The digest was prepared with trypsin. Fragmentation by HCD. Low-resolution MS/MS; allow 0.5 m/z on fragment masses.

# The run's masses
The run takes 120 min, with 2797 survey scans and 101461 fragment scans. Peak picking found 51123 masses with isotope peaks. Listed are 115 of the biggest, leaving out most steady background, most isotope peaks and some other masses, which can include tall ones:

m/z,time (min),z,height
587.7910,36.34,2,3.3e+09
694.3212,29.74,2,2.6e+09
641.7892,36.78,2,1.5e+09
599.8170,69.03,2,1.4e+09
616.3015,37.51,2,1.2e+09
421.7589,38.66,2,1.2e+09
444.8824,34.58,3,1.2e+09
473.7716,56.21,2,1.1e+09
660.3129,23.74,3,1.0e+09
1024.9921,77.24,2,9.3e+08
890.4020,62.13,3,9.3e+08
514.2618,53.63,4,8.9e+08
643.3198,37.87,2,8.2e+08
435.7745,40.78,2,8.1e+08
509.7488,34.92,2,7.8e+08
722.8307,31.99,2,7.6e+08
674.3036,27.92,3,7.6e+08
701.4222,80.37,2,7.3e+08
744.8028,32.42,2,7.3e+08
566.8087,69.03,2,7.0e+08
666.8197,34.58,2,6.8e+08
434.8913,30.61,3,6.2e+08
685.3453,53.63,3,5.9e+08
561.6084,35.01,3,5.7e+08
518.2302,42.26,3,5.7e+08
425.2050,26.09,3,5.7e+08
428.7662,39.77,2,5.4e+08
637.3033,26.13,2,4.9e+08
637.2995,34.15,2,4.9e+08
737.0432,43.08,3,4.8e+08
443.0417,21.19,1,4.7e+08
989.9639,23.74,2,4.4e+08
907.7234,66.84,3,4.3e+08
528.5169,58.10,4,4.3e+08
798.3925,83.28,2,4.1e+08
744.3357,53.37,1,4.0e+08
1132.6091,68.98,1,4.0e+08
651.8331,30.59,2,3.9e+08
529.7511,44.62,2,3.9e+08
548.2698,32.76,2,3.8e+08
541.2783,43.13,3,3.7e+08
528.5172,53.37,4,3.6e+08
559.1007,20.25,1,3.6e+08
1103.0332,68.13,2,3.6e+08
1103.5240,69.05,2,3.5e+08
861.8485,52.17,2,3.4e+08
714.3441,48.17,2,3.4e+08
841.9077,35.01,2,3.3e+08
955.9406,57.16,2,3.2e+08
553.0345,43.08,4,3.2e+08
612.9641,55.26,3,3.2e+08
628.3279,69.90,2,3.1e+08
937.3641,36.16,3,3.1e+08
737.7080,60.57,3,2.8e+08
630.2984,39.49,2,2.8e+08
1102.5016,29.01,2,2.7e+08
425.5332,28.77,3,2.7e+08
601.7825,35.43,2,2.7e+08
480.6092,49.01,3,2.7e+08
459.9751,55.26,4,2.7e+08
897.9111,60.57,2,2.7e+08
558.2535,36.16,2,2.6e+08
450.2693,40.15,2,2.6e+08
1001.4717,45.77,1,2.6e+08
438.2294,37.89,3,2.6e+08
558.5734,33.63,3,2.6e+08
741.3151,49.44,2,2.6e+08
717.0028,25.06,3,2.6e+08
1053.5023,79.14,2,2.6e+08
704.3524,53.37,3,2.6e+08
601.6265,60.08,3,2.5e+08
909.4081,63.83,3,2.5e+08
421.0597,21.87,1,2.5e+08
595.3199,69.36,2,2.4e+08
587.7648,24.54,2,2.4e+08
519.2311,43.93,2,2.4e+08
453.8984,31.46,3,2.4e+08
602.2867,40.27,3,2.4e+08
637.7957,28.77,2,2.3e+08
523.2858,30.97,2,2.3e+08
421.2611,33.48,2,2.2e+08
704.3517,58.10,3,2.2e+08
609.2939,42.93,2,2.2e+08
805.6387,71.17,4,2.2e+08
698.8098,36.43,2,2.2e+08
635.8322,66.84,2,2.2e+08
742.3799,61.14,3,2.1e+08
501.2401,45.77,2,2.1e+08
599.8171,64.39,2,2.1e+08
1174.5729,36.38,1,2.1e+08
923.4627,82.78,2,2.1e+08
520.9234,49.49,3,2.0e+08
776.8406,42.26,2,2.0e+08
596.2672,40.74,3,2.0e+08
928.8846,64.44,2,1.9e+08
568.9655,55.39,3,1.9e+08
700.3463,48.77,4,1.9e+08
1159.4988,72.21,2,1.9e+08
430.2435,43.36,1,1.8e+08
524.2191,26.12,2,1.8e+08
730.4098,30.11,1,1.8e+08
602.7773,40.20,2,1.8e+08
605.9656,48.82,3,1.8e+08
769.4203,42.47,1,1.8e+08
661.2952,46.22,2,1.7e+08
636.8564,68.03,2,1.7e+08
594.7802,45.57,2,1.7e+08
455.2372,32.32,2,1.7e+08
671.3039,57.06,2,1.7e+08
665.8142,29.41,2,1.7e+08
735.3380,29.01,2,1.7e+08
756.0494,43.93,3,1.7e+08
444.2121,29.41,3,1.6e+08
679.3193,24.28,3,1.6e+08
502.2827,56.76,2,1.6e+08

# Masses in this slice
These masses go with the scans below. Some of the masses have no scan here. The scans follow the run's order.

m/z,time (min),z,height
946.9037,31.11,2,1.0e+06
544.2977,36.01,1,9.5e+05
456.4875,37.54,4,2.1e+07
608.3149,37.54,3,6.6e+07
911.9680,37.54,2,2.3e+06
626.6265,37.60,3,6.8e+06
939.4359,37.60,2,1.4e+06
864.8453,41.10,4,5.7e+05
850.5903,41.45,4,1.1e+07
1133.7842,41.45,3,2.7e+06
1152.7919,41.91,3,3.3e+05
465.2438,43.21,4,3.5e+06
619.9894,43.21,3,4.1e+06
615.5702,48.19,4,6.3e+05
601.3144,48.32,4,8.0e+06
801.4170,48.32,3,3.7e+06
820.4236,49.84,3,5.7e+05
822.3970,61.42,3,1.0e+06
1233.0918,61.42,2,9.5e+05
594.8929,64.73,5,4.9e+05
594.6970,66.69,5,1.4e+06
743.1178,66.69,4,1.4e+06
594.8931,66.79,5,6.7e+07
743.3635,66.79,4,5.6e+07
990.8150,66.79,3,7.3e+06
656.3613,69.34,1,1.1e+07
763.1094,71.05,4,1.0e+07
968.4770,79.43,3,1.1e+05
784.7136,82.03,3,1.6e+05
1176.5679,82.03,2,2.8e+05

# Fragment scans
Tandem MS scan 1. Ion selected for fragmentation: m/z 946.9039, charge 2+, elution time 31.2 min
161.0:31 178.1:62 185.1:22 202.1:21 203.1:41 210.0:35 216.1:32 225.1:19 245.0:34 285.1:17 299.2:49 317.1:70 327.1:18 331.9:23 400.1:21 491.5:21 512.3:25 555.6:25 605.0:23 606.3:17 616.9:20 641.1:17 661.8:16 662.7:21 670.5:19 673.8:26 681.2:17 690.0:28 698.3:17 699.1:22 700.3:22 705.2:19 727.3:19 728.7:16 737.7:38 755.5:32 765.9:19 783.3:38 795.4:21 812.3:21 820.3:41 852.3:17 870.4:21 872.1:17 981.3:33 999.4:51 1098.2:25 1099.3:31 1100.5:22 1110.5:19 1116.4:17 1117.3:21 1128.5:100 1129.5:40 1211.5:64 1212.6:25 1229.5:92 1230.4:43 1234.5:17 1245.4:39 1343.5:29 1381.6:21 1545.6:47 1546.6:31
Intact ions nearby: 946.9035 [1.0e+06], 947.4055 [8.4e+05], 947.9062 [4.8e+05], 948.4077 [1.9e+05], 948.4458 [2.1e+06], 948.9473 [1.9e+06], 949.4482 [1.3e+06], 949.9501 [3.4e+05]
Annotated peaks: 161.0 a2 | 202.1 y2-NH3 | 299.2 b3-H2O | 317.1 b3 | 783.3 b7 | 852.3 b8-H2O | 870.4 b8 | 999.4 b9 | 1110.5 y10 or b10-H2O | 1128.5 b10 | 1129.5 b10 13C | 1211.5 b11-H2O | 1212.6 b11-H2O 13C | 1229.5 b11 | 1230.4 b11 13C | 1343.5 b12 | 1545.6 b14 | 1546.6 b14 13C
Proposed sequence: TSQLTDHSEETNSDELS
ID confidence: very high, 99%
Other possibilities: none in contention

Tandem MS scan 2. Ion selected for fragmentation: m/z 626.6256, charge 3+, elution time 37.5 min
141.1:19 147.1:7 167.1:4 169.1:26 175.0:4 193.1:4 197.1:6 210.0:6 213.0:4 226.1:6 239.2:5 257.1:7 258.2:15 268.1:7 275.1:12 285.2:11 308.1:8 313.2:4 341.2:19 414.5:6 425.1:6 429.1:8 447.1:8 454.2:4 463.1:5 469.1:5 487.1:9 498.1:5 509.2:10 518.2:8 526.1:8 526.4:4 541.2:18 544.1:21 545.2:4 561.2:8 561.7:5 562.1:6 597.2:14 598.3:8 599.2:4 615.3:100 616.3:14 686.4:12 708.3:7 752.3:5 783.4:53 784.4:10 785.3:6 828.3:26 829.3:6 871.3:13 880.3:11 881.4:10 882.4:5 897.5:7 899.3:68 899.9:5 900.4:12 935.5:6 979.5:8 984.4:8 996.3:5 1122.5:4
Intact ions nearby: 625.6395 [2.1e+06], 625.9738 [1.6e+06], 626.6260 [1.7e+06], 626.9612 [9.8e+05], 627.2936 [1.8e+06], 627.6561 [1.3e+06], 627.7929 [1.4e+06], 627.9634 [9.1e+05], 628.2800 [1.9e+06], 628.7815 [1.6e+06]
Annotated peaks: 147.1 y1 | 258.2 y2-NH3 | 275.1 y2 | 285.2 b2 | 308.1 y6++ | 429.1 y4-H2O | 447.1 y4 | 518.2 y5 | 526.1 y11++ | 597.2 b11++ or y6-H2O | 615.3 y6 | 616.3 y6 13C | 686.4 y7 | 783.4 y8 | 784.4 y8 13C | 828.3 b7 | 829.3 b7 13C | 899.3 b8 | 979.5 y10 | 996.3 b9
Proposed sequence: FHPDTDDAPVPAPAGDQK
ID confidence: very high, 99%
Other possibilities: none in contention

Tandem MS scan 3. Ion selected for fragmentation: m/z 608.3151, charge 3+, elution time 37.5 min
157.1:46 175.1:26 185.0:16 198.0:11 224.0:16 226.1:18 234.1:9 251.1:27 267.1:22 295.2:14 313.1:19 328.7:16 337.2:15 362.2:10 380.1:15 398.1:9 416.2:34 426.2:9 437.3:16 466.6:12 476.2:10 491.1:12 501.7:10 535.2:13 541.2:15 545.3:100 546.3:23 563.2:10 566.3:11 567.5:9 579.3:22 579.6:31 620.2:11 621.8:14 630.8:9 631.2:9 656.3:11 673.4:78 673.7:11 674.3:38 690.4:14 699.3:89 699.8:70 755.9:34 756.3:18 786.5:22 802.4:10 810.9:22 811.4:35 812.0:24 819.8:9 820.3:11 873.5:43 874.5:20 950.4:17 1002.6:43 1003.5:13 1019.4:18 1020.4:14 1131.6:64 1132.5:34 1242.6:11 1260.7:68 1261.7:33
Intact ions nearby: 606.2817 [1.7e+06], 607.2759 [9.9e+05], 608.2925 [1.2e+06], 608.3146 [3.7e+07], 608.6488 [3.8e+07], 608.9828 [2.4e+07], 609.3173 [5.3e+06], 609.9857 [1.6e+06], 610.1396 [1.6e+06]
Annotated peaks: 157.1 a2 or y1-H2O | 175.1 y1 | 185.0 b2 | 295.2 b3-H2O | 313.1 b3 | 337.2 y5++ | 416.2 y3 | 426.2 b4 | 437.3 y7++ | 501.7 y8++ | 545.3 y4 | 546.3 y4 13C | 563.2 b5 | 566.3 y9++ | 579.6 y14+++ | 621.8 y10-H2O++ | 630.8 y10++ or b11-H2O++ | 673.4 y5 | 690.4 y11-H2O++ | 699.3 y11++ | 755.9 y12++ | 786.5 y6 | 810.9 y13-H2O++ | 820.3 y13++ | 873.5 y7 | 874.5 y7 13C | 950.4 b8 | 1002.6 y8 | 1003.5 y8 13C | 1019.4 b9-H2O | 1020.4 b9-H2O 13C | 1131.6 y9 | 1132.5 y9 13C | 1242.6 y10-H2O | 1260.7 y10 | 1261.7 y10 13C
Proposed sequence: SPQLHEEESLKEQLR
ID confidence: very high, 99%
Other possibilities: none in contention

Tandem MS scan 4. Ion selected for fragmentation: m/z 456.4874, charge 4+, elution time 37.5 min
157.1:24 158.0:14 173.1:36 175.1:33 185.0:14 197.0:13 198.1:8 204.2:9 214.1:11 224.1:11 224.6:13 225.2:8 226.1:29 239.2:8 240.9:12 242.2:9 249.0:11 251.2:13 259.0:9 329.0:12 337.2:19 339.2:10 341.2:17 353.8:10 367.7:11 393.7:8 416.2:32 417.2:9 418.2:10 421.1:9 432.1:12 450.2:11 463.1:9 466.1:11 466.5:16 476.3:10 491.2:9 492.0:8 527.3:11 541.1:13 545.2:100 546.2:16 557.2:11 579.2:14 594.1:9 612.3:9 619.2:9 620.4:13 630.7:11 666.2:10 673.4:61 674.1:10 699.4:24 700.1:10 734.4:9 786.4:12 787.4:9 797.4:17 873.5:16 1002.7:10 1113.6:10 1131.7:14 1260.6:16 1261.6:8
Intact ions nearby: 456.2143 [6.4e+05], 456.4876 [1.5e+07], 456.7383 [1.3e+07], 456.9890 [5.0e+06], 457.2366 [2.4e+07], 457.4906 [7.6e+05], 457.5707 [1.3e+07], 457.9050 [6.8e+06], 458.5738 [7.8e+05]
The same neutral mass as scan 3, in a different charge state and at about the same time. The peaks in common include that scan's y4, y5, y5++, y6, y7, y9, y10 and y11++.
Annotated peaks: 157.1 a2 or y1-H2O | 175.1 y1 | 185.0 b2 | 337.2 y5++ | 393.7 y6++ | 416.2 y3 | 417.2 y3 13C | 527.3 y4-H2O | 545.2 y4 | 546.2 y4 13C | 630.7 y10++ or b11-H2O++ | 673.4 y5 | 699.4 y11++ | 786.4 y6 | 873.5 y7 | 1113.6 y9-H2O | 1131.7 y9 | 1260.6 y10 | 1261.6 y10 13C
Proposed sequence: SPQLHEEESLKEQLR
ID confidence: very high, 99%
Other possibilities: none in contention

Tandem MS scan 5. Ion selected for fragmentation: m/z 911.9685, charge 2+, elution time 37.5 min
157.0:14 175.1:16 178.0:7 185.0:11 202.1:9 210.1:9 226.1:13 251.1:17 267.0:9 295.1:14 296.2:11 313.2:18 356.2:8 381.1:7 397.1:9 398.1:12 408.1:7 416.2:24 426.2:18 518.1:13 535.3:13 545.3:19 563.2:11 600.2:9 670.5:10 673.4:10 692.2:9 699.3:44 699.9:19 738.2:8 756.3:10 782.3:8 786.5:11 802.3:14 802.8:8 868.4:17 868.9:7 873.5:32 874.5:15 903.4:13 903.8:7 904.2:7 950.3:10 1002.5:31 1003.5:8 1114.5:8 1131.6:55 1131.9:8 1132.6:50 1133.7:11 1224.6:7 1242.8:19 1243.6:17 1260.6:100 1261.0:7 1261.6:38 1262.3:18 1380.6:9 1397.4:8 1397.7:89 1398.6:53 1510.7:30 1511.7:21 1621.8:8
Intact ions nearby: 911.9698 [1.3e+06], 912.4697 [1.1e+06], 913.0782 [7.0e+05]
Same neutral mass as scan 3, at another charge and at about the same time. Recurring here: scan 3's y3, y5, y6, y7, y8, y9, y10 and y11++.
Annotated peaks: 157.0 a2 or y1-H2O | 175.1 y1 | 185.0 b2 | 295.1 b3-H2O | 313.2 b3 | 408.1 b4-H2O | 416.2 y3 | 426.2 b4 | 535.3 a5 | 545.3 y4 or b5-H2O | 563.2 b5 | 673.4 y5 | 692.2 b6 | 699.3 y11++ | 786.5 y6 | 868.4 y14++ | 873.5 y7 | 874.5 y7 13C | 950.3 b8 | 1002.5 y8 | 1003.5 y8 13C | 1114.5 y9-NH3 | 1131.6 y9 | 1260.6 y10 | 1380.6 y11-NH3 | 1397.7 y11 | 1398.6 y11 13C | 1510.7 y12 | 1511.7 y12 13C | 1621.8 y13-NH3
Proposed sequence: SPQLHEEESLKEQLR
ID confidence: very high, 99%
Other possibilities: none in contention

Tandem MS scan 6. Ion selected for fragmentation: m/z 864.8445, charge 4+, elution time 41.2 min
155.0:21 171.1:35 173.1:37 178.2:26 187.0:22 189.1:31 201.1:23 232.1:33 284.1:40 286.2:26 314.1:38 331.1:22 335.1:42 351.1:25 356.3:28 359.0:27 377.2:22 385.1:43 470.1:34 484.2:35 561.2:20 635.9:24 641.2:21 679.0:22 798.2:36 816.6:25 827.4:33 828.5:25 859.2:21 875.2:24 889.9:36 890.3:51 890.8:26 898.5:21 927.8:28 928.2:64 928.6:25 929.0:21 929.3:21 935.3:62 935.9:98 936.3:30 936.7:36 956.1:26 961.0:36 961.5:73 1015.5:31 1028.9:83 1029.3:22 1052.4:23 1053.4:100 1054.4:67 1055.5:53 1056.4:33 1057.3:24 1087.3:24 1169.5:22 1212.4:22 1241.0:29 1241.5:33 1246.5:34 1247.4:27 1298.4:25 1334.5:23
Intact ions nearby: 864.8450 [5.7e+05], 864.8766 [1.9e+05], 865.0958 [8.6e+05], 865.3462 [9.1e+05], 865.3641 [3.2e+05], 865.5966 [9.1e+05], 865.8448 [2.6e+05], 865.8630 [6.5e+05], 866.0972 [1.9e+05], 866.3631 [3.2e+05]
Annotated peaks: 173.1 a2 | 201.1 b2 | 335.1 y2 | 827.4 y21+++ | 859.2 b17++ | 927.8 y24+++ | 935.3 y15++ | 956.1 y7 | 961.0 y25+++ | 1052.4 y27+++ | 1053.4 y8 | 1054.4 y8 13C | 1212.4 y20++ | 1298.4 y22++
Proposed sequence: LSTDC[Carbamidomethyl]VDADGSSHAD[Carbamidomethyl]GAEWTRDPC[Carbamidomethyl]TAC[Carbamidomethyl]EC[Carbamidomethyl]R
ID confidence: very low, 15%
Other possibilities: LSTDC[Carbamidomethyl]VDADGSSH[Carbamidomethyl]ADGAEWTRDPC[Carbamidomethyl]TAC[Carbamidomethyl]EC[Carbamidomethyl]R (very low, 5%); [Carbamidomethyl]-LSTDC[Carbamidomethyl]VDADGSSHADGAEWTRDPC[Carbamidomethyl]TAC[Carbamidomethyl]EC[Carbamidomethyl]R (very low, 5%)

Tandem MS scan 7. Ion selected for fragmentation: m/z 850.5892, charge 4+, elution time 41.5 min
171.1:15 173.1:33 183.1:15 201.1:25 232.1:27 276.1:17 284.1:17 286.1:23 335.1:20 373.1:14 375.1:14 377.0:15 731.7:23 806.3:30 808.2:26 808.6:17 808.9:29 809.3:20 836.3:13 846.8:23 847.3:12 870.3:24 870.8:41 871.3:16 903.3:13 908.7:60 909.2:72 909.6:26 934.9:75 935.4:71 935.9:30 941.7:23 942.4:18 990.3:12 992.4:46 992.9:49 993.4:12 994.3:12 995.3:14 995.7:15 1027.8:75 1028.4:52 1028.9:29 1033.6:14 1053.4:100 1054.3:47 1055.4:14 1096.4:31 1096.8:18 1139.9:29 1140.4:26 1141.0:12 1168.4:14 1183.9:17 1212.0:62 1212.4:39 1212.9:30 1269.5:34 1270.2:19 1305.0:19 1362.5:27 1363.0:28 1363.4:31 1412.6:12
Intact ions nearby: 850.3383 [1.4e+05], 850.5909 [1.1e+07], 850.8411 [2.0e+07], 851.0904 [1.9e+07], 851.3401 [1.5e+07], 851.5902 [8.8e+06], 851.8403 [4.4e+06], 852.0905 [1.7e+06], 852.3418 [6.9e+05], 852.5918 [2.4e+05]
Annotated peaks: 173.1 a2 | 183.1 b2-H2O | 201.1 b2 | 284.1 b3-H2O | 335.1 y2 | 731.7 y18+++ | 806.3 y12++ | 808.6 y21+++ | 870.8 y13++ or y23+++ | 909.2 y24+++ | 934.9 y15++ | 992.4 y16++ | 995.3 y26+++ | 1027.8 y17++ | 1033.6 y27+++ | 1053.4 y8 | 1054.3 y8 13C | 1096.8 y18++ | 1139.9 y19++ | 1168.4 y9 | 1183.9 y20++ | 1212.0 y21++ | 1269.5 y22++ | 1305.0 y23++ | 1363.0 y24++
Proposed sequence: LSTDC[Carbamidomethyl]VDADGSSHADGAEWTRDPC[Carbamidomethyl]TAC[Carbamidomethyl]EC[Carbamidomethyl]R
ID confidence: very high, 99%
Other possibilities: none in contention

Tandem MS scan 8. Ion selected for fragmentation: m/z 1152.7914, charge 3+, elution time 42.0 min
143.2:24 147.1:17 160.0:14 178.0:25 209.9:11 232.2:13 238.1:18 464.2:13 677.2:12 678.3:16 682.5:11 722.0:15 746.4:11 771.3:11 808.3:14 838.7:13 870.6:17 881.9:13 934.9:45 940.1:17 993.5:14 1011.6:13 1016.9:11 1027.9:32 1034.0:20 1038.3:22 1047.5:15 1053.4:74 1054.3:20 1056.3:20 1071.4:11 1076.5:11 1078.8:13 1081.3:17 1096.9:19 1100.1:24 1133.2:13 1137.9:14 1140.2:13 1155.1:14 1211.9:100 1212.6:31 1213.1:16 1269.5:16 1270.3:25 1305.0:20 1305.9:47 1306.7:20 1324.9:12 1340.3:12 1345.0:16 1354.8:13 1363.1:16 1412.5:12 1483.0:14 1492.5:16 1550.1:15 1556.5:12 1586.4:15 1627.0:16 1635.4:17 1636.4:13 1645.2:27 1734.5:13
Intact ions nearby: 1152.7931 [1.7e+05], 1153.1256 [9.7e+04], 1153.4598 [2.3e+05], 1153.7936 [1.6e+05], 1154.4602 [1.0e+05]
Annotated peaks: 808.3 y21+++ | 870.6 y13++ | 934.9 y15++ | 1027.9 y17++ | 1034.0 b9 | 1053.4 y8 | 1054.3 y8 13C | 1140.2 y19++ | 1211.9 y21++ | 1269.5 y22++ | 1305.0 y23++ | 1645.2 b16
Proposed sequence: [Carbamidomethyl]-LSTDC[Carbamidomethyl]VDADGSSHADGAEWTRDPC[Carbamidomethyl]TAC[Carbamidomethyl]EC[Carbamidomethyl]R
ID confidence: very low, 30%
Other possibilities: LSTD[Carbamidomethyl]C[Carbamidomethyl]VDADGSSHADGAEWTRDPC[Carbamidomethyl]TAC[Carbamidomethyl]EC[Carbamidomethyl]R (very low, 25%); LSTDC[Carbamidomethyl]VD[Carbamidomethyl]ADGSSHADGAEWTRDPC[Carbamidomethyl]TAC[Carbamidomethyl]EC[Carbamidomethyl]R (very low, 5%)

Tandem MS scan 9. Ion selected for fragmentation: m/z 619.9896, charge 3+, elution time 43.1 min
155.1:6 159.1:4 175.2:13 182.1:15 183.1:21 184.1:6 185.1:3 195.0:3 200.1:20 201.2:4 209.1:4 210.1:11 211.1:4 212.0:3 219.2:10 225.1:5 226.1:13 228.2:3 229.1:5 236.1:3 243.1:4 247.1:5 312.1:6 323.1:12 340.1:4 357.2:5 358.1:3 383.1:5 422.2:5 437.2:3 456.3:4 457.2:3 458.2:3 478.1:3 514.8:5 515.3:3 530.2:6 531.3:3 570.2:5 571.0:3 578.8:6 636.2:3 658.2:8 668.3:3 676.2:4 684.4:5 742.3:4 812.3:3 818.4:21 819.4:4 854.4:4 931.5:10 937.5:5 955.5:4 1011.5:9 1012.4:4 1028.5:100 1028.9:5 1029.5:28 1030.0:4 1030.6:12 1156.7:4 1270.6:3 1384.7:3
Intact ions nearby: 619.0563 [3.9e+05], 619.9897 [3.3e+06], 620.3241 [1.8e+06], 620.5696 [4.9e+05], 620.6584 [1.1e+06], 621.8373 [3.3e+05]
Annotated peaks: 175.2 y1 | 200.1 a2 | 210.1 b2-H2O | 228.2 b2 | 312.1 y2 | 357.2 b3-H2O | 383.1 y3 | 514.8 y8++ | 530.2 y4 | 531.3 y4 13C | 578.8 y9++ | 658.2 y5 | 742.3 y12++ | 818.4 y6 | 819.4 y6 13C | 931.5 y7 | 1011.5 y8-NH3 | 1012.4 y8-NH3 13C | 1028.5 y8 | 1156.7 y9 | 1270.6 y10 | 1384.7 y11
Proposed sequence: QVFVNNKPIC[Carbamidomethyl]QFAHR
ID confidence: very high, 99%
Other possibilities: none in contention

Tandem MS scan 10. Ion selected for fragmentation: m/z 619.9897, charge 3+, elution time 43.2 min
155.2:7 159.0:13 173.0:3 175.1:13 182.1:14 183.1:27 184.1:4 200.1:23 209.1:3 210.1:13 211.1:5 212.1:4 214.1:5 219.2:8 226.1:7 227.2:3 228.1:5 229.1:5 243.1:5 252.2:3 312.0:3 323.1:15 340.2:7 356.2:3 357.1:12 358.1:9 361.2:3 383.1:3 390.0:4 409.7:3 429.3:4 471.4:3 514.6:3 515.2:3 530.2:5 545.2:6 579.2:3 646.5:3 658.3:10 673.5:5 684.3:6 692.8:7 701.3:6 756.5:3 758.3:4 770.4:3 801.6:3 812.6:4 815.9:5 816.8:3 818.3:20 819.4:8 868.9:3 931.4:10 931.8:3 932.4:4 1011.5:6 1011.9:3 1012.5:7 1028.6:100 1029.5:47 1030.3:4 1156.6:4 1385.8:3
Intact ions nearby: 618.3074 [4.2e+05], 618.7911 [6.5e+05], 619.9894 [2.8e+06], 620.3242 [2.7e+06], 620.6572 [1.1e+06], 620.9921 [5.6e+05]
The same precursor as scan 9 and at about the same time. Recurring here: scan 9's y3, y4, y5, y6, y7, y8, y8++ and y9.
Annotated peaks: 175.1 y1 | 200.1 a2 | 210.1 b2-H2O | 228.1 b2 | 312.0 y2 | 357.1 b3-H2O | 383.1 y3 | 409.7 y6++ | 514.6 y8++ | 530.2 y4 | 658.3 y5 | 692.8 y11++ | 815.9 y13++ | 818.3 y6 | 819.4 y6 13C | 931.4 y7 | 1011.5 y8-NH3 | 1028.6 y8 | 1029.5 y8 13C | 1156.6 y9
Proposed sequence: QVFVNNKPIC[Carbamidomethyl]QFAHR
ID confidence: very high, 99%
Other possibilities: none in contention

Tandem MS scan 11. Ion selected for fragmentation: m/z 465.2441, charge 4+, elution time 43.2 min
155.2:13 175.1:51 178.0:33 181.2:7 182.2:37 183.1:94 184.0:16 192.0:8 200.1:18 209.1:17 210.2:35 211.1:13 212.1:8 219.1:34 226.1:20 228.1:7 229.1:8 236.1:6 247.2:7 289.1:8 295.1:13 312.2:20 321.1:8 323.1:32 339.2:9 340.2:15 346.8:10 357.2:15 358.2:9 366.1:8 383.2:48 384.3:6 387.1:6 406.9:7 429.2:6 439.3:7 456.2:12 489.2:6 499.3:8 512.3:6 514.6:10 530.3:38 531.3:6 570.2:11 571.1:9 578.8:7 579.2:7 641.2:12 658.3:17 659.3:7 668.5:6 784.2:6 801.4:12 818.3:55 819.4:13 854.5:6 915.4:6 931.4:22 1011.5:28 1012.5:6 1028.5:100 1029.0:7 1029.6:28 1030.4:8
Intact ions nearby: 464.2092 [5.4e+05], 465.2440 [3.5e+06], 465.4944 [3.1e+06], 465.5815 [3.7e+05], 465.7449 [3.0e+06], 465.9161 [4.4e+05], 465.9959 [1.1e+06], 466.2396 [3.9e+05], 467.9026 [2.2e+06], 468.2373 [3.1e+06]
The same neutral mass as scan 10, in a different charge state and at about the same time. The peaks in common include that scan's y2, y3, y4, y5, y6, y7, y8 and y8++.
Annotated peaks: 175.1 y1 | 192.0 y3++ | 200.1 a2 | 210.2 b2-H2O | 228.1 b2 | 295.1 y2-NH3 | 312.2 y2 | 357.2 b3-H2O | 366.1 y3-NH3 | 383.2 y3 | 384.3 y3 13C | 406.9 b7-H2O++ | 456.2 b4-H2O or b8-NH3++ | 514.6 y8++ | 530.3 y4 | 531.3 y4 13C | 578.8 y9++ | 641.2 y5-NH3 | 658.3 y5 | 659.3 y5 13C | 801.4 y6-NH3 | 818.3 y6 | 819.4 y6 13C | 931.4 y7 | 1028.5 y8
Proposed sequence: QVFVNNKPIC[Carbamidomethyl]QFAHR
ID confidence: very high, 99%
Other possibilities: none in contention

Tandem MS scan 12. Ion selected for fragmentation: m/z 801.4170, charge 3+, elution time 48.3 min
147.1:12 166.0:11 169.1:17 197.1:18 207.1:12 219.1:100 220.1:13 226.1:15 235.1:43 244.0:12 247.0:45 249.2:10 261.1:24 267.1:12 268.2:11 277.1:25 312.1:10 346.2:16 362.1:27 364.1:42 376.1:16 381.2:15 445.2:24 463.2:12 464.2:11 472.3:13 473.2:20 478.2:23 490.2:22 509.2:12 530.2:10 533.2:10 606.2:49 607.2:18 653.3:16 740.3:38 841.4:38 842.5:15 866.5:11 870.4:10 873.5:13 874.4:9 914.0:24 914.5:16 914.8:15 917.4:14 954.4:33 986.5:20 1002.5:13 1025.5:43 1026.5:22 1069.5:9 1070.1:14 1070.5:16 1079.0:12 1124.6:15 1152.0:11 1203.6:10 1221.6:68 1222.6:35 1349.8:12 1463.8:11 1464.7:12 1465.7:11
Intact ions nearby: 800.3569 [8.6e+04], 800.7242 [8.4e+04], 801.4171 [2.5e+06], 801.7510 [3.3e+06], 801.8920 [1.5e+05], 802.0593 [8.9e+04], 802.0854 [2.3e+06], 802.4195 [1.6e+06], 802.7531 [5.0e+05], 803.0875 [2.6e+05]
Annotated peaks: 147.1 y1 | 219.1 a2 | 247.0 b2 | 261.1 y2 | 362.1 y3 | 376.1 b3 | 445.2 b4-H2O | 463.2 b4 | 472.3 y4-H2O | 473.2 y4-NH3 | 490.2 y4 | 653.3 y5 | 740.3 y6 | 841.4 y7 | 842.5 y7 13C | 866.5 b16-H2O++ | 914.0 y16++ | 954.4 y8 | 1025.5 y9 | 1026.5 y9 13C | 1069.5 y19-H2O++ | 1079.0 y19++ | 1124.6 y10 | 1152.0 y20++ | 1203.6 y11-H2O | 1221.6 y11 | 1222.6 y11 13C | 1463.8 y13 | 1464.7 y13 13C
Proposed sequence: VFESLPHENKPVALTSYQTNK
ID confidence: very high, 99%
Other possibilities: none in contention

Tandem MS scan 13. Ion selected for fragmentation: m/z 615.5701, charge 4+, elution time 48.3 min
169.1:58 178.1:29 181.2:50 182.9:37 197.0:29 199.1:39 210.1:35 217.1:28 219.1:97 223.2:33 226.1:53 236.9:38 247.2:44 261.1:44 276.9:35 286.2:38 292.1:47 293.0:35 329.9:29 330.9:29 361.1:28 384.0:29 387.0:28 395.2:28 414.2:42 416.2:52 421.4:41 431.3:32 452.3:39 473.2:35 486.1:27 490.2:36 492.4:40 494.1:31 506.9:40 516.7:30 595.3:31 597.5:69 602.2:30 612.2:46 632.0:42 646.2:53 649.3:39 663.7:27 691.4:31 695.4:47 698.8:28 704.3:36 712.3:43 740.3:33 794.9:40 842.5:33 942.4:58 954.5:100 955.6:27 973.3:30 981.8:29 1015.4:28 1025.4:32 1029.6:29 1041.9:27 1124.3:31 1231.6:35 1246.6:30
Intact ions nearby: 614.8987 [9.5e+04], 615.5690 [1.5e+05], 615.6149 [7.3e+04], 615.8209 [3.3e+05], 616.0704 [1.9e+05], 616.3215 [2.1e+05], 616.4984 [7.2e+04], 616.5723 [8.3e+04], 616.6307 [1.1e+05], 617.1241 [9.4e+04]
Annotated peaks: 219.1 a2 | 247.2 b2 | 261.1 y2 | 490.2 y4 | 740.3 y6 | 942.4 y16++ | 954.5 y8 | 955.6 y8 13C | 1025.4 y9
Proposed sequence: VFESLPH[Carbamidomethyl]ENKPVALTSYQTNK
ID confidence: very low, 35%
Other possibilities: VFESLPHE[Carbamidomethyl]NKPVALTSYQTNK (very low, 10%); VFESLPHENK[Carbamidomethyl]PVALTSYQTNK (very low, 10%); [Carbamidomethyl]-VFESLPHENKPVALTSYQTNK (very low, 10%)

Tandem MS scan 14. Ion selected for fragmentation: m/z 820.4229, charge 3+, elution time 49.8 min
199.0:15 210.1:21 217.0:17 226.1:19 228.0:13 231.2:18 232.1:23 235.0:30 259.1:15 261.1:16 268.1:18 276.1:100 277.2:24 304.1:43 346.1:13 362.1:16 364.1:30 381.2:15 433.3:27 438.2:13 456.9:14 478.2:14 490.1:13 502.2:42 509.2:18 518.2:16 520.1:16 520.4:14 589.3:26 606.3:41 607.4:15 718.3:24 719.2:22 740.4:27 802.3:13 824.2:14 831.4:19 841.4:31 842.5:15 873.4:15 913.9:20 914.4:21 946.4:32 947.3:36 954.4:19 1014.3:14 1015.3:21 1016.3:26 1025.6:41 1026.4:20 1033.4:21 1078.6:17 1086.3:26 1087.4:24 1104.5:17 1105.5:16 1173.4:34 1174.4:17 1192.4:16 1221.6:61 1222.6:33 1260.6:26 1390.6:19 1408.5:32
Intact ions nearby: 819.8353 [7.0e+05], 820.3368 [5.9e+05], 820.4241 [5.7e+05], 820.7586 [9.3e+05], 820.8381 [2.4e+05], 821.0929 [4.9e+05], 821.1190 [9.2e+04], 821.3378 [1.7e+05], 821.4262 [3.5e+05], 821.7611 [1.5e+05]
Compared with scan 12, the neutral mass is about 57.02 Da heavier. The peaks in common include scan 12's y4, y6, y7, y8, y9, y11, y16++ and y19++. Shifted by that mass: that scan's b2 to 304.1, b3 to 433.3.
Annotated peaks: 261.1 y2 | 276.1 a2 | 304.1 b2 | 362.1 y3 | 433.3 b3 | 490.1 y4 | 502.2 b4-H2O | 718.3 b12++ | 740.4 y6 | 841.4 y7 | 842.5 y7 13C | 914.4 y16++ | 954.4 y8 | 1014.3 y18++ | 1025.6 y9 | 1078.6 y19++ | 1221.6 y11 | 1222.6 y11 13C
Proposed sequence: [Carbamidomethyl]-VFESLPHENKPVALTSYQTNK
ID confidence: moderate, 70%
Other possibilities: none in contention

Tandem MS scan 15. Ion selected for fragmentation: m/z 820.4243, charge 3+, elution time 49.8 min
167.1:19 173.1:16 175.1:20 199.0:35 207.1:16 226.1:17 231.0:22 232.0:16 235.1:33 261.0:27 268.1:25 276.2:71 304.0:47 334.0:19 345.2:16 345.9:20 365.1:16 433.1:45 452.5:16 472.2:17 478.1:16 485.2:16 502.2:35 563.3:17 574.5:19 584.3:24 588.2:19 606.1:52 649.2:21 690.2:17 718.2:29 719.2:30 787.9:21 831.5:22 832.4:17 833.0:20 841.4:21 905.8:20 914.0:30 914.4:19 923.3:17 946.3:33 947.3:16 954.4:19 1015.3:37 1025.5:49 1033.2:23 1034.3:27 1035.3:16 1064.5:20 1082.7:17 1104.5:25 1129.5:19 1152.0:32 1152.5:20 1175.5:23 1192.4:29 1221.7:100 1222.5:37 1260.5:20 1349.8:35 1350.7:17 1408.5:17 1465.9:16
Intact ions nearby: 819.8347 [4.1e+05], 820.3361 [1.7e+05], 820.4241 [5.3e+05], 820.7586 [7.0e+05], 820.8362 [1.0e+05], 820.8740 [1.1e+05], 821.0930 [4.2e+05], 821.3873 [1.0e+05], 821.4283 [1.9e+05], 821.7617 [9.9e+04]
Against scan 12, this peptide measures about 57.02 Da heavier. Recurring here: scan 12's y2, y7, y8, y9, y11, y16++ and y20++. Moved by the same mass: scan 12's b2 to 304.0, b3 to 433.1.
Annotated peaks: 261.0 y2 | 276.2 a2 | 304.0 b2 | 345.2 y3-NH3 | 433.1 b3 | 472.2 y4-H2O | 502.2 b4-H2O | 718.2 b12++ | 787.9 y14-H2O++ | 841.4 y7 | 914.0 y16++ | 954.4 y8 | 1025.5 y9 | 1152.0 y20++ | 1221.7 y11 | 1349.8 y12 | 1350.7 y12 13C
Proposed sequence: [Carbamidomethyl]-VFESLPHENKPVALTSYQTNK
ID confidence: high, 90%
Other possibilities: none in contention

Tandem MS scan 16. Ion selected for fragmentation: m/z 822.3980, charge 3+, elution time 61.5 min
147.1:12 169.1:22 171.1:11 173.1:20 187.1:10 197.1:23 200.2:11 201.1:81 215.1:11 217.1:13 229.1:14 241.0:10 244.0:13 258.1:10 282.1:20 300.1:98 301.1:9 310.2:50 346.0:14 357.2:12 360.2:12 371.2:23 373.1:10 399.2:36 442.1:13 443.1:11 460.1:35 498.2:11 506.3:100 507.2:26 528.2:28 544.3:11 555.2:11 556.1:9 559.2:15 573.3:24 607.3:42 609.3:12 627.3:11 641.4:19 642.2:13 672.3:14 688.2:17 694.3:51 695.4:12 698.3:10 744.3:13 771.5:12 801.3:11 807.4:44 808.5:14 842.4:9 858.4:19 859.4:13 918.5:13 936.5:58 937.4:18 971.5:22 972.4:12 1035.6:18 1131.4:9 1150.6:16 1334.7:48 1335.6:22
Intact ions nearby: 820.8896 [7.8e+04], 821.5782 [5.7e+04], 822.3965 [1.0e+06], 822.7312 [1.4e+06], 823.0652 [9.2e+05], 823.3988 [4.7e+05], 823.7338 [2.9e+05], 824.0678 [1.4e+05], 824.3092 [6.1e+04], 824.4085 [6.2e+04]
Annotated peaks: 147.1 y1 | 173.1 a2 | 201.1 b2 | 282.1 b3-H2O | 300.1 b3 | 310.2 y2 | 371.2 a4 | 399.2 b4 | 506.3 y4 | 507.2 y4 13C | 607.3 y5 | 694.3 y6 | 695.4 y6 13C | 744.3 b7 | 807.4 y7 | 808.5 y7 13C | 858.4 b8 | 859.4 b8 13C | 918.5 y8-H2O | 936.5 y8 | 937.4 y8 13C | 971.5 b9 | 972.4 b9 13C | 1035.6 y9 | 1131.4 b10 | 1150.6 y10 | 1334.7 y12 | 1335.6 y12 13C
Proposed sequence: AEVVSEENIC[Carbamidomethyl]PSDVEISTPVYK
ID confidence: very high, 99%
Other possibilities: none in contention

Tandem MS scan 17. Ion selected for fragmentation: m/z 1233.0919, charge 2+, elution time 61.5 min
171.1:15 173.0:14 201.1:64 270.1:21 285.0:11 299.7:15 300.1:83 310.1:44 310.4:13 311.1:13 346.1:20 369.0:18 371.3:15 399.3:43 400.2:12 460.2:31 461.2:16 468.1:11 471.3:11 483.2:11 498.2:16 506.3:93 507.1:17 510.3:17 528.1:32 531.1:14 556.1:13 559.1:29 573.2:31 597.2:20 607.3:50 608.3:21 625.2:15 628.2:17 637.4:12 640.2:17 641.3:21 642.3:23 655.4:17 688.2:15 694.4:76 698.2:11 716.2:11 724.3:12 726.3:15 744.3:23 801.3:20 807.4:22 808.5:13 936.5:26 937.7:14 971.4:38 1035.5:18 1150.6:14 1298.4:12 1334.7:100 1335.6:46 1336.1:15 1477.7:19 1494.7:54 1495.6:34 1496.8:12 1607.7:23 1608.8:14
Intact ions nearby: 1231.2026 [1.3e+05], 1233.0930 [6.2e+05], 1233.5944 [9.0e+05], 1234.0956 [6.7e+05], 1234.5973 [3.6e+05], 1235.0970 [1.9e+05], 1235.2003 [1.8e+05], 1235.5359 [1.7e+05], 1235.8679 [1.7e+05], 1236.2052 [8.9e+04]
The same neutral mass as scan 16, at another charge and at about the same time. The peaks in common include scan 16's y4, y5, y6, y7, y8, y9, y10 and y12.
Annotated peaks: 173.0 a2 | 201.1 b2 | 300.1 b3 | 310.1 y2 | 371.3 a4 | 399.3 b4 | 400.2 b4 13C | 468.1 b5-H2O | 506.3 y4 | 507.1 y4 13C | 597.2 b6-H2O | 607.3 y5 | 608.3 y5 13C | 694.4 y6 | 726.3 b7-H2O | 744.3 b7 | 807.4 y7 | 808.5 y7 13C | 936.5 y8 | 937.7 y8 13C | 971.4 b9 | 1035.5 y9 | 1150.6 y10 | 1334.7 y12 | 1335.6 y12 13C | 1477.7 y13-NH3 | 1494.7 y13 | 1495.6 y13 13C | 1607.7 y14 | 1608.8 y14 13C
Proposed sequence: AEVVSEENIC[Carbamidomethyl]PSDVEISTPVYK
ID confidence: very high, 99%
Other possibilities: none in contention

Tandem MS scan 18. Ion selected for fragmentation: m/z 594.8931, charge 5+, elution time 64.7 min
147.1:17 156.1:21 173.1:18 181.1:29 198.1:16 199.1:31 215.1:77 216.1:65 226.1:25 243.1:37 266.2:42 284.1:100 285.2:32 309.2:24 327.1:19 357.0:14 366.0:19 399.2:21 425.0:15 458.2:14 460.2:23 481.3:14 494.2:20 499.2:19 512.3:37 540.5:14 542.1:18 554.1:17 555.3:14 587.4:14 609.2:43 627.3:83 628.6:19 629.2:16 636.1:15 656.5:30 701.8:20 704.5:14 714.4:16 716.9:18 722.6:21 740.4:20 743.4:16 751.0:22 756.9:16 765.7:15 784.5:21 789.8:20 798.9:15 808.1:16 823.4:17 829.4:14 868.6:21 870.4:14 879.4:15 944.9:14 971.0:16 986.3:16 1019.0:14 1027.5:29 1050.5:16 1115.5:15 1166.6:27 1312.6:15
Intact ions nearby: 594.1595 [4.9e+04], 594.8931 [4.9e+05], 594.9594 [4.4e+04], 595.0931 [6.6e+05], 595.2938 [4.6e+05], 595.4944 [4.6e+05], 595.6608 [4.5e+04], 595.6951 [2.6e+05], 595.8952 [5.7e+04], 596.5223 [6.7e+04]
Annotated peaks: 147.1 y1 | 215.1 a2 | 243.1 b2 | 266.2 y2-H2O | 284.1 y2 | 399.2 y3 | 458.2 b4 | 512.3 y4 | 587.4 b5 | 627.3 y5 | 740.4 y6 | 798.9 y13++ | 868.6 y7 | 971.0 y16++ | 1027.5 y17++ | 1312.6 y11
Proposed sequence: IESQEN[Deamidated]SKLSQEFHSLEDKLDLDHK
ID confidence: moderate, 75%
Other possibilities: IESQ[Deamidated]ENSKLSQEFHSLEDKLDLDHK (very low, 10%); IESQENSKLSQEFHSLEDKLDLDHK at M+1 (very low, 5%)

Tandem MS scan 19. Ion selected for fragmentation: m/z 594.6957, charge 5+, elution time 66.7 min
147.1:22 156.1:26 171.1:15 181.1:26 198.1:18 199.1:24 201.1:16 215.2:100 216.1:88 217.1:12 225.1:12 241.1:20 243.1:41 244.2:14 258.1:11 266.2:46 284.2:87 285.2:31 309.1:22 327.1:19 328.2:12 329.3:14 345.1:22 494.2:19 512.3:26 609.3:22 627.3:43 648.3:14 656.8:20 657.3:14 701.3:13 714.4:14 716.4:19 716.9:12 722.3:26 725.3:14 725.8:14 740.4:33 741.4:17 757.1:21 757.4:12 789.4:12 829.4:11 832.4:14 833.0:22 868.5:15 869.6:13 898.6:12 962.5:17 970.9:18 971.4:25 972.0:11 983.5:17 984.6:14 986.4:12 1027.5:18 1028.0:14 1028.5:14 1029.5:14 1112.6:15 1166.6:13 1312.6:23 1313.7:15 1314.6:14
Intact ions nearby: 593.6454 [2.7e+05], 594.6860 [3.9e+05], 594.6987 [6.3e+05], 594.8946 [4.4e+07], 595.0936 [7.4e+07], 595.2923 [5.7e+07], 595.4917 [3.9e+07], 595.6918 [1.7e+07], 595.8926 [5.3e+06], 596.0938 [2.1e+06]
Annotated peaks: 147.1 y1 | 215.2 a2 | 225.1 b2-H2O | 243.1 b2 | 266.2 y2-H2O | 284.2 y2 | 494.2 y4-H2O | 512.3 y4 | 609.3 y5-H2O | 627.3 y5 | 656.8 y11++ | 701.3 b6 | 716.4 y12-H2O++ | 725.8 y12++ | 740.4 y6 | 741.4 y6 13C | 829.4 b14++ | 868.5 y7 | 971.4 y16++ | 983.5 y8 | 1027.5 y17++ | 1029.5 b9 | 1112.6 y9 | 1312.6 y11 | 1313.7 y11 13C
Proposed sequence: IESQENSKLSQEFHSLEDKLDLDHK
ID confidence: very high, 99%
Other possibilities: none in contention

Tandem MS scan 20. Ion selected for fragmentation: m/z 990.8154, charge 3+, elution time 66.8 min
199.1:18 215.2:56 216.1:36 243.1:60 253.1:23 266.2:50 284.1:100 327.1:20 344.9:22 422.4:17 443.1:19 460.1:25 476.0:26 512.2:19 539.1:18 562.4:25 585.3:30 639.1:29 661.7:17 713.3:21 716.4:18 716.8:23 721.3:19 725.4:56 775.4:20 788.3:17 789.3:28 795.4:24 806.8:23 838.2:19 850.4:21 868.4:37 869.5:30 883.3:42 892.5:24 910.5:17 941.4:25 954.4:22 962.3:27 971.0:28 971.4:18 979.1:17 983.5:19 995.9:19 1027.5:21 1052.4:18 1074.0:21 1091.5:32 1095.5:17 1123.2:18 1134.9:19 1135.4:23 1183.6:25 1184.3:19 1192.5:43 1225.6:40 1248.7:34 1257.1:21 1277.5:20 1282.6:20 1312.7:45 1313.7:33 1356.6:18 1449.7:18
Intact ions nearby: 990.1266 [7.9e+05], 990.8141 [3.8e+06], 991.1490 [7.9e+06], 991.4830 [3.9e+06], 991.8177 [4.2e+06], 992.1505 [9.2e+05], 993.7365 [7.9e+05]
Relative to scan 19, this peptide measures about 0.98 Da heavier. The peaks in common include scan 19's y2, y4, y7, y8, y11, y12++, y16++ and y17++.
Annotated peaks: 215.2 a2 | 243.1 b2 | 266.2 y2-H2O | 284.1 y2 | 512.2 y4 | 716.4 y12-H2O++ | 725.4 y12++ | 789.3 b7 | 795.4 y20+++ | 850.4 y7-H2O | 868.4 y7 | 971.0 y16++ | 983.5 y8 | 1027.5 y17++ | 1052.4 b18++ | 1091.5 y18++ | 1095.5 y9-NH3 | 1135.4 y19++ | 1183.6 y20-H2O++ | 1192.5 y20++ | 1225.6 y10 | 1257.1 y21++ | 1277.5 b22-H2O++ | 1312.7 y11 | 1313.7 y11 13C | 1356.6 b12-H2O | 1449.7 y12
Proposed sequence: IESQEN[Deamidated]SKLSQEFHSLEDKLDLDHK
ID confidence: high, 90%
Other possibilities: none in contention

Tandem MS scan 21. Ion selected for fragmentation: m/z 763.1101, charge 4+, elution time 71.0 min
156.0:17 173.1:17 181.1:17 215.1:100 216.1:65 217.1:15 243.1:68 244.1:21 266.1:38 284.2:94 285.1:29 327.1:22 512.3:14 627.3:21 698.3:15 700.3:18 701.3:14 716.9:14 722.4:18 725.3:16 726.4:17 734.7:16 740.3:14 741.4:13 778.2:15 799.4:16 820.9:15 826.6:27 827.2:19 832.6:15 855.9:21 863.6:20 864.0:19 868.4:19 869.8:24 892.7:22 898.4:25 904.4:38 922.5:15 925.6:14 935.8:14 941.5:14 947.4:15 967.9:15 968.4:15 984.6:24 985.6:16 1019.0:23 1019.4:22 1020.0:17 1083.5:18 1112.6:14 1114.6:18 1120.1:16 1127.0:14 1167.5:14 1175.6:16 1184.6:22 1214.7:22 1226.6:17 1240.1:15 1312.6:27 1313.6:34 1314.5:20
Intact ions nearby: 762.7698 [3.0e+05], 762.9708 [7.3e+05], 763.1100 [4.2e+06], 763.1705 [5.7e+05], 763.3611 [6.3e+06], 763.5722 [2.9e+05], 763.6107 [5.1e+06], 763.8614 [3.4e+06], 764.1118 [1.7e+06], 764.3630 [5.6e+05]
Annotated peaks: 215.1 a2 | 243.1 b2 | 266.1 y2-H2O | 284.2 y2 | 512.3 y4 | 627.3 y5 | 725.3 y12++ | 740.3 y6 | 863.6 y14++ | 868.4 y7 | 869.8 b14++ | 898.4 b8-H2O | 1112.6 y9 | 1226.6 b11-H3PO4 | 1312.6 y11
Proposed sequence: IESQENSKLS[Phospho]QEFHSLEDKLDLDHK
ID confidence: very low, 35%
Other possibilities: IESQENS[Phospho]KLSQEFHSLEDKLDLDHK (very low, 35%); IES[Phospho]QENSKLSQEFHSLEDKLDLDHK (very low, 25%)

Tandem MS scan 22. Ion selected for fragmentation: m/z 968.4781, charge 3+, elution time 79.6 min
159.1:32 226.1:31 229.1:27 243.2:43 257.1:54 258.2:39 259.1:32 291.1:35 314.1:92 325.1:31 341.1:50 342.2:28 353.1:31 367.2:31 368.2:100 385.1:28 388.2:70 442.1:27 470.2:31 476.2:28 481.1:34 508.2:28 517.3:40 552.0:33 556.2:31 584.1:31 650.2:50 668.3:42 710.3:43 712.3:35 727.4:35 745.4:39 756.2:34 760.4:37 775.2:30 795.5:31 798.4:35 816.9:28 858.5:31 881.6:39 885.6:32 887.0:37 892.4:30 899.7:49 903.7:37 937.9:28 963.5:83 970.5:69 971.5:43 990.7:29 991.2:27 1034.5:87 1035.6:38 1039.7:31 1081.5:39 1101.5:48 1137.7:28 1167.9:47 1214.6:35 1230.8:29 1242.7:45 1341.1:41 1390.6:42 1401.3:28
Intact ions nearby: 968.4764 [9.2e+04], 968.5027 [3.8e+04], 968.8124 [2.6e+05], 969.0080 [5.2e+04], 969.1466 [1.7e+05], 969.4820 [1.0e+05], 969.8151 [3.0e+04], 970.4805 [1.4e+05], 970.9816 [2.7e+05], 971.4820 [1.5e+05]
Annotated peaks: 229.1 a3 | 257.1 b3 | 314.1 b4 | 385.1 a5 | 388.2 y3 | 508.2 b6-H2O or b10++ | 517.3 y4 | 745.4 y6 | 816.9 y14++ | 885.6 b9 | 892.4 y7 | 963.5 y8 | 1034.5 y9 | 1035.6 y9 13C | 1137.7 b21++ | 1390.6 y12
Proposed sequence: AGQGVLTEEEEKELENLAAM[Oxidation]DLELQK
ID confidence: very high, 99%
Other possibilities: none in contention

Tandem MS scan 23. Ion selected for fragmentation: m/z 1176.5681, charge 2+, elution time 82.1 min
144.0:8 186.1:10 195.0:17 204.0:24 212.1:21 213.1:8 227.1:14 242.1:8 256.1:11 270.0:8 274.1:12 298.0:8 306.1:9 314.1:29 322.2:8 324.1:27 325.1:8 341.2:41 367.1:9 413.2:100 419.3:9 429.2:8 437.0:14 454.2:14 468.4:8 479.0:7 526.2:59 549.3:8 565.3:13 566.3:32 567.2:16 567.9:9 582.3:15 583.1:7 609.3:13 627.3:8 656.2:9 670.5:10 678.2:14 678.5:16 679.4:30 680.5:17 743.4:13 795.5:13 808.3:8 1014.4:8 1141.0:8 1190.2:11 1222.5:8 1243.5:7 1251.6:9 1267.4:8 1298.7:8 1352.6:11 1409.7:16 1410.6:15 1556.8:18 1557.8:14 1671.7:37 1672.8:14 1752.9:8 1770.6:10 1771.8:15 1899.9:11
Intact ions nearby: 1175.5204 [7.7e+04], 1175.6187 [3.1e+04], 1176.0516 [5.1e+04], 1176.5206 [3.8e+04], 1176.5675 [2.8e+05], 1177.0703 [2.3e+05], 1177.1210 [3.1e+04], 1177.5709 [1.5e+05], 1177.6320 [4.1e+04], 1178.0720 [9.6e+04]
Annotated peaks: 195.0 b2-NH3 | 212.1 b2 | 322.2 y2 | 324.1 b3-NH3 | 341.2 b3 | 437.0 b4-NH3 | 454.2 b4 | 549.3 y4-NH3 | 565.3 b5-NH3 | 566.3 y4 | 567.2 y4 13C | 582.3 b5 | 583.1 b5 13C | 679.4 y5 | 680.5 y5 13C | 1251.6 y12 | 1298.7 b13-H2O | 1352.6 y13 | 1409.7 y14 | 1410.6 y14 13C | 1556.8 y15 | 1557.8 y15 13C | 1671.7 y16 | 1672.8 y16 13C | 1752.9 y17-H2O
Proposed sequence: NPELQVDFGTGTGQGGDIPFRF
ID confidence: very high, 99%
Other possibilities: none in contention

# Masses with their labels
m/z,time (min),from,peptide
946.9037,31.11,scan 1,TSQLTDHSEETNSDELS
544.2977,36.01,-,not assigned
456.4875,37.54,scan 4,SPQLHEEESLKEQLR
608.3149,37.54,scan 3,SPQLHEEESLKEQLR
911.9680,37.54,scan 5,SPQLHEEESLKEQLR
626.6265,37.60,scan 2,FHPDTDDAPVPAPAGDQK
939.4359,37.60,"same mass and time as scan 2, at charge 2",FHPDTDDAPVPAPAGDQK
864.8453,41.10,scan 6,LSTDC[Carbamidomethyl]VDADGSSHAD[Carbamidomethyl]GAEWTRDPC[Carbamidomethyl]TAC[Carbamidomethyl]EC[Carbamidomethyl]R (only a guess)
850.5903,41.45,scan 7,LSTDC[Carbamidomethyl]VDADGSSHADGAEWTRDPC[Carbamidomethyl]TAC[Carbamidomethyl]EC[Carbamidomethyl]R
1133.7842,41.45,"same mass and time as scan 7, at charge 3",LSTDC[Carbamidomethyl]VDADGSSHADGAEWTRDPC[Carbamidomethyl]TAC[Carbamidomethyl]EC[Carbamidomethyl]R
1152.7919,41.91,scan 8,[Carbamidomethyl]-LSTDC[Carbamidomethyl]VDADGSSHADGAEWTRDPC[Carbamidomethyl]TAC[Carbamidomethyl]EC[Carbamidomethyl]R (only a guess)
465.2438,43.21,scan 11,QVFVNNKPIC[Carbamidomethyl]QFAHR
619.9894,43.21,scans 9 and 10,QVFVNNKPIC[Carbamidomethyl]QFAHR
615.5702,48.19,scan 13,VFESLPH[Carbamidomethyl]ENKPVALTSYQTNK (only a guess)
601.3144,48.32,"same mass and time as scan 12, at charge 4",VFESLPHENKPVALTSYQTNK
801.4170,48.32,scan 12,VFESLPHENKPVALTSYQTNK
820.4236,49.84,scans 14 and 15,[Carbamidomethyl]-VFESLPHENKPVALTSYQTNK
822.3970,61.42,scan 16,AEVVSEENIC[Carbamidomethyl]PSDVEISTPVYK
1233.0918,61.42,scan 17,AEVVSEENIC[Carbamidomethyl]PSDVEISTPVYK
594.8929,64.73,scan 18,IESQEN[Deamidated]SKLSQEFHSLEDKLDLDHK (modification uncertain)
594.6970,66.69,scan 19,IESQENSKLSQEFHSLEDKLDLDHK
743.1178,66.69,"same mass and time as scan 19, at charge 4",IESQENSKLSQEFHSLEDKLDLDHK
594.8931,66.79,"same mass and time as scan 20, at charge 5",IESQEN[Deamidated]SKLSQEFHSLEDKLDLDHK
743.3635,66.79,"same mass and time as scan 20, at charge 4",IESQEN[Deamidated]SKLSQEFHSLEDKLDLDHK
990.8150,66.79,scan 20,IESQEN[Deamidated]SKLSQEFHSLEDKLDLDHK
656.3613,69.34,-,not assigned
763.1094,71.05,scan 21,IESQENSKLS[Phospho]QEFHSLEDKLDLDHK (site uncertain)
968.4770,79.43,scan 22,AGQGVLTEEEEKELENLAAM[Oxidation]DLELQK
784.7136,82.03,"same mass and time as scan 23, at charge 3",NPELQVDFGTGTGQGGDIPFRF
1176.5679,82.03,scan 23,NPELQVDFGTGTGQGGDIPFRF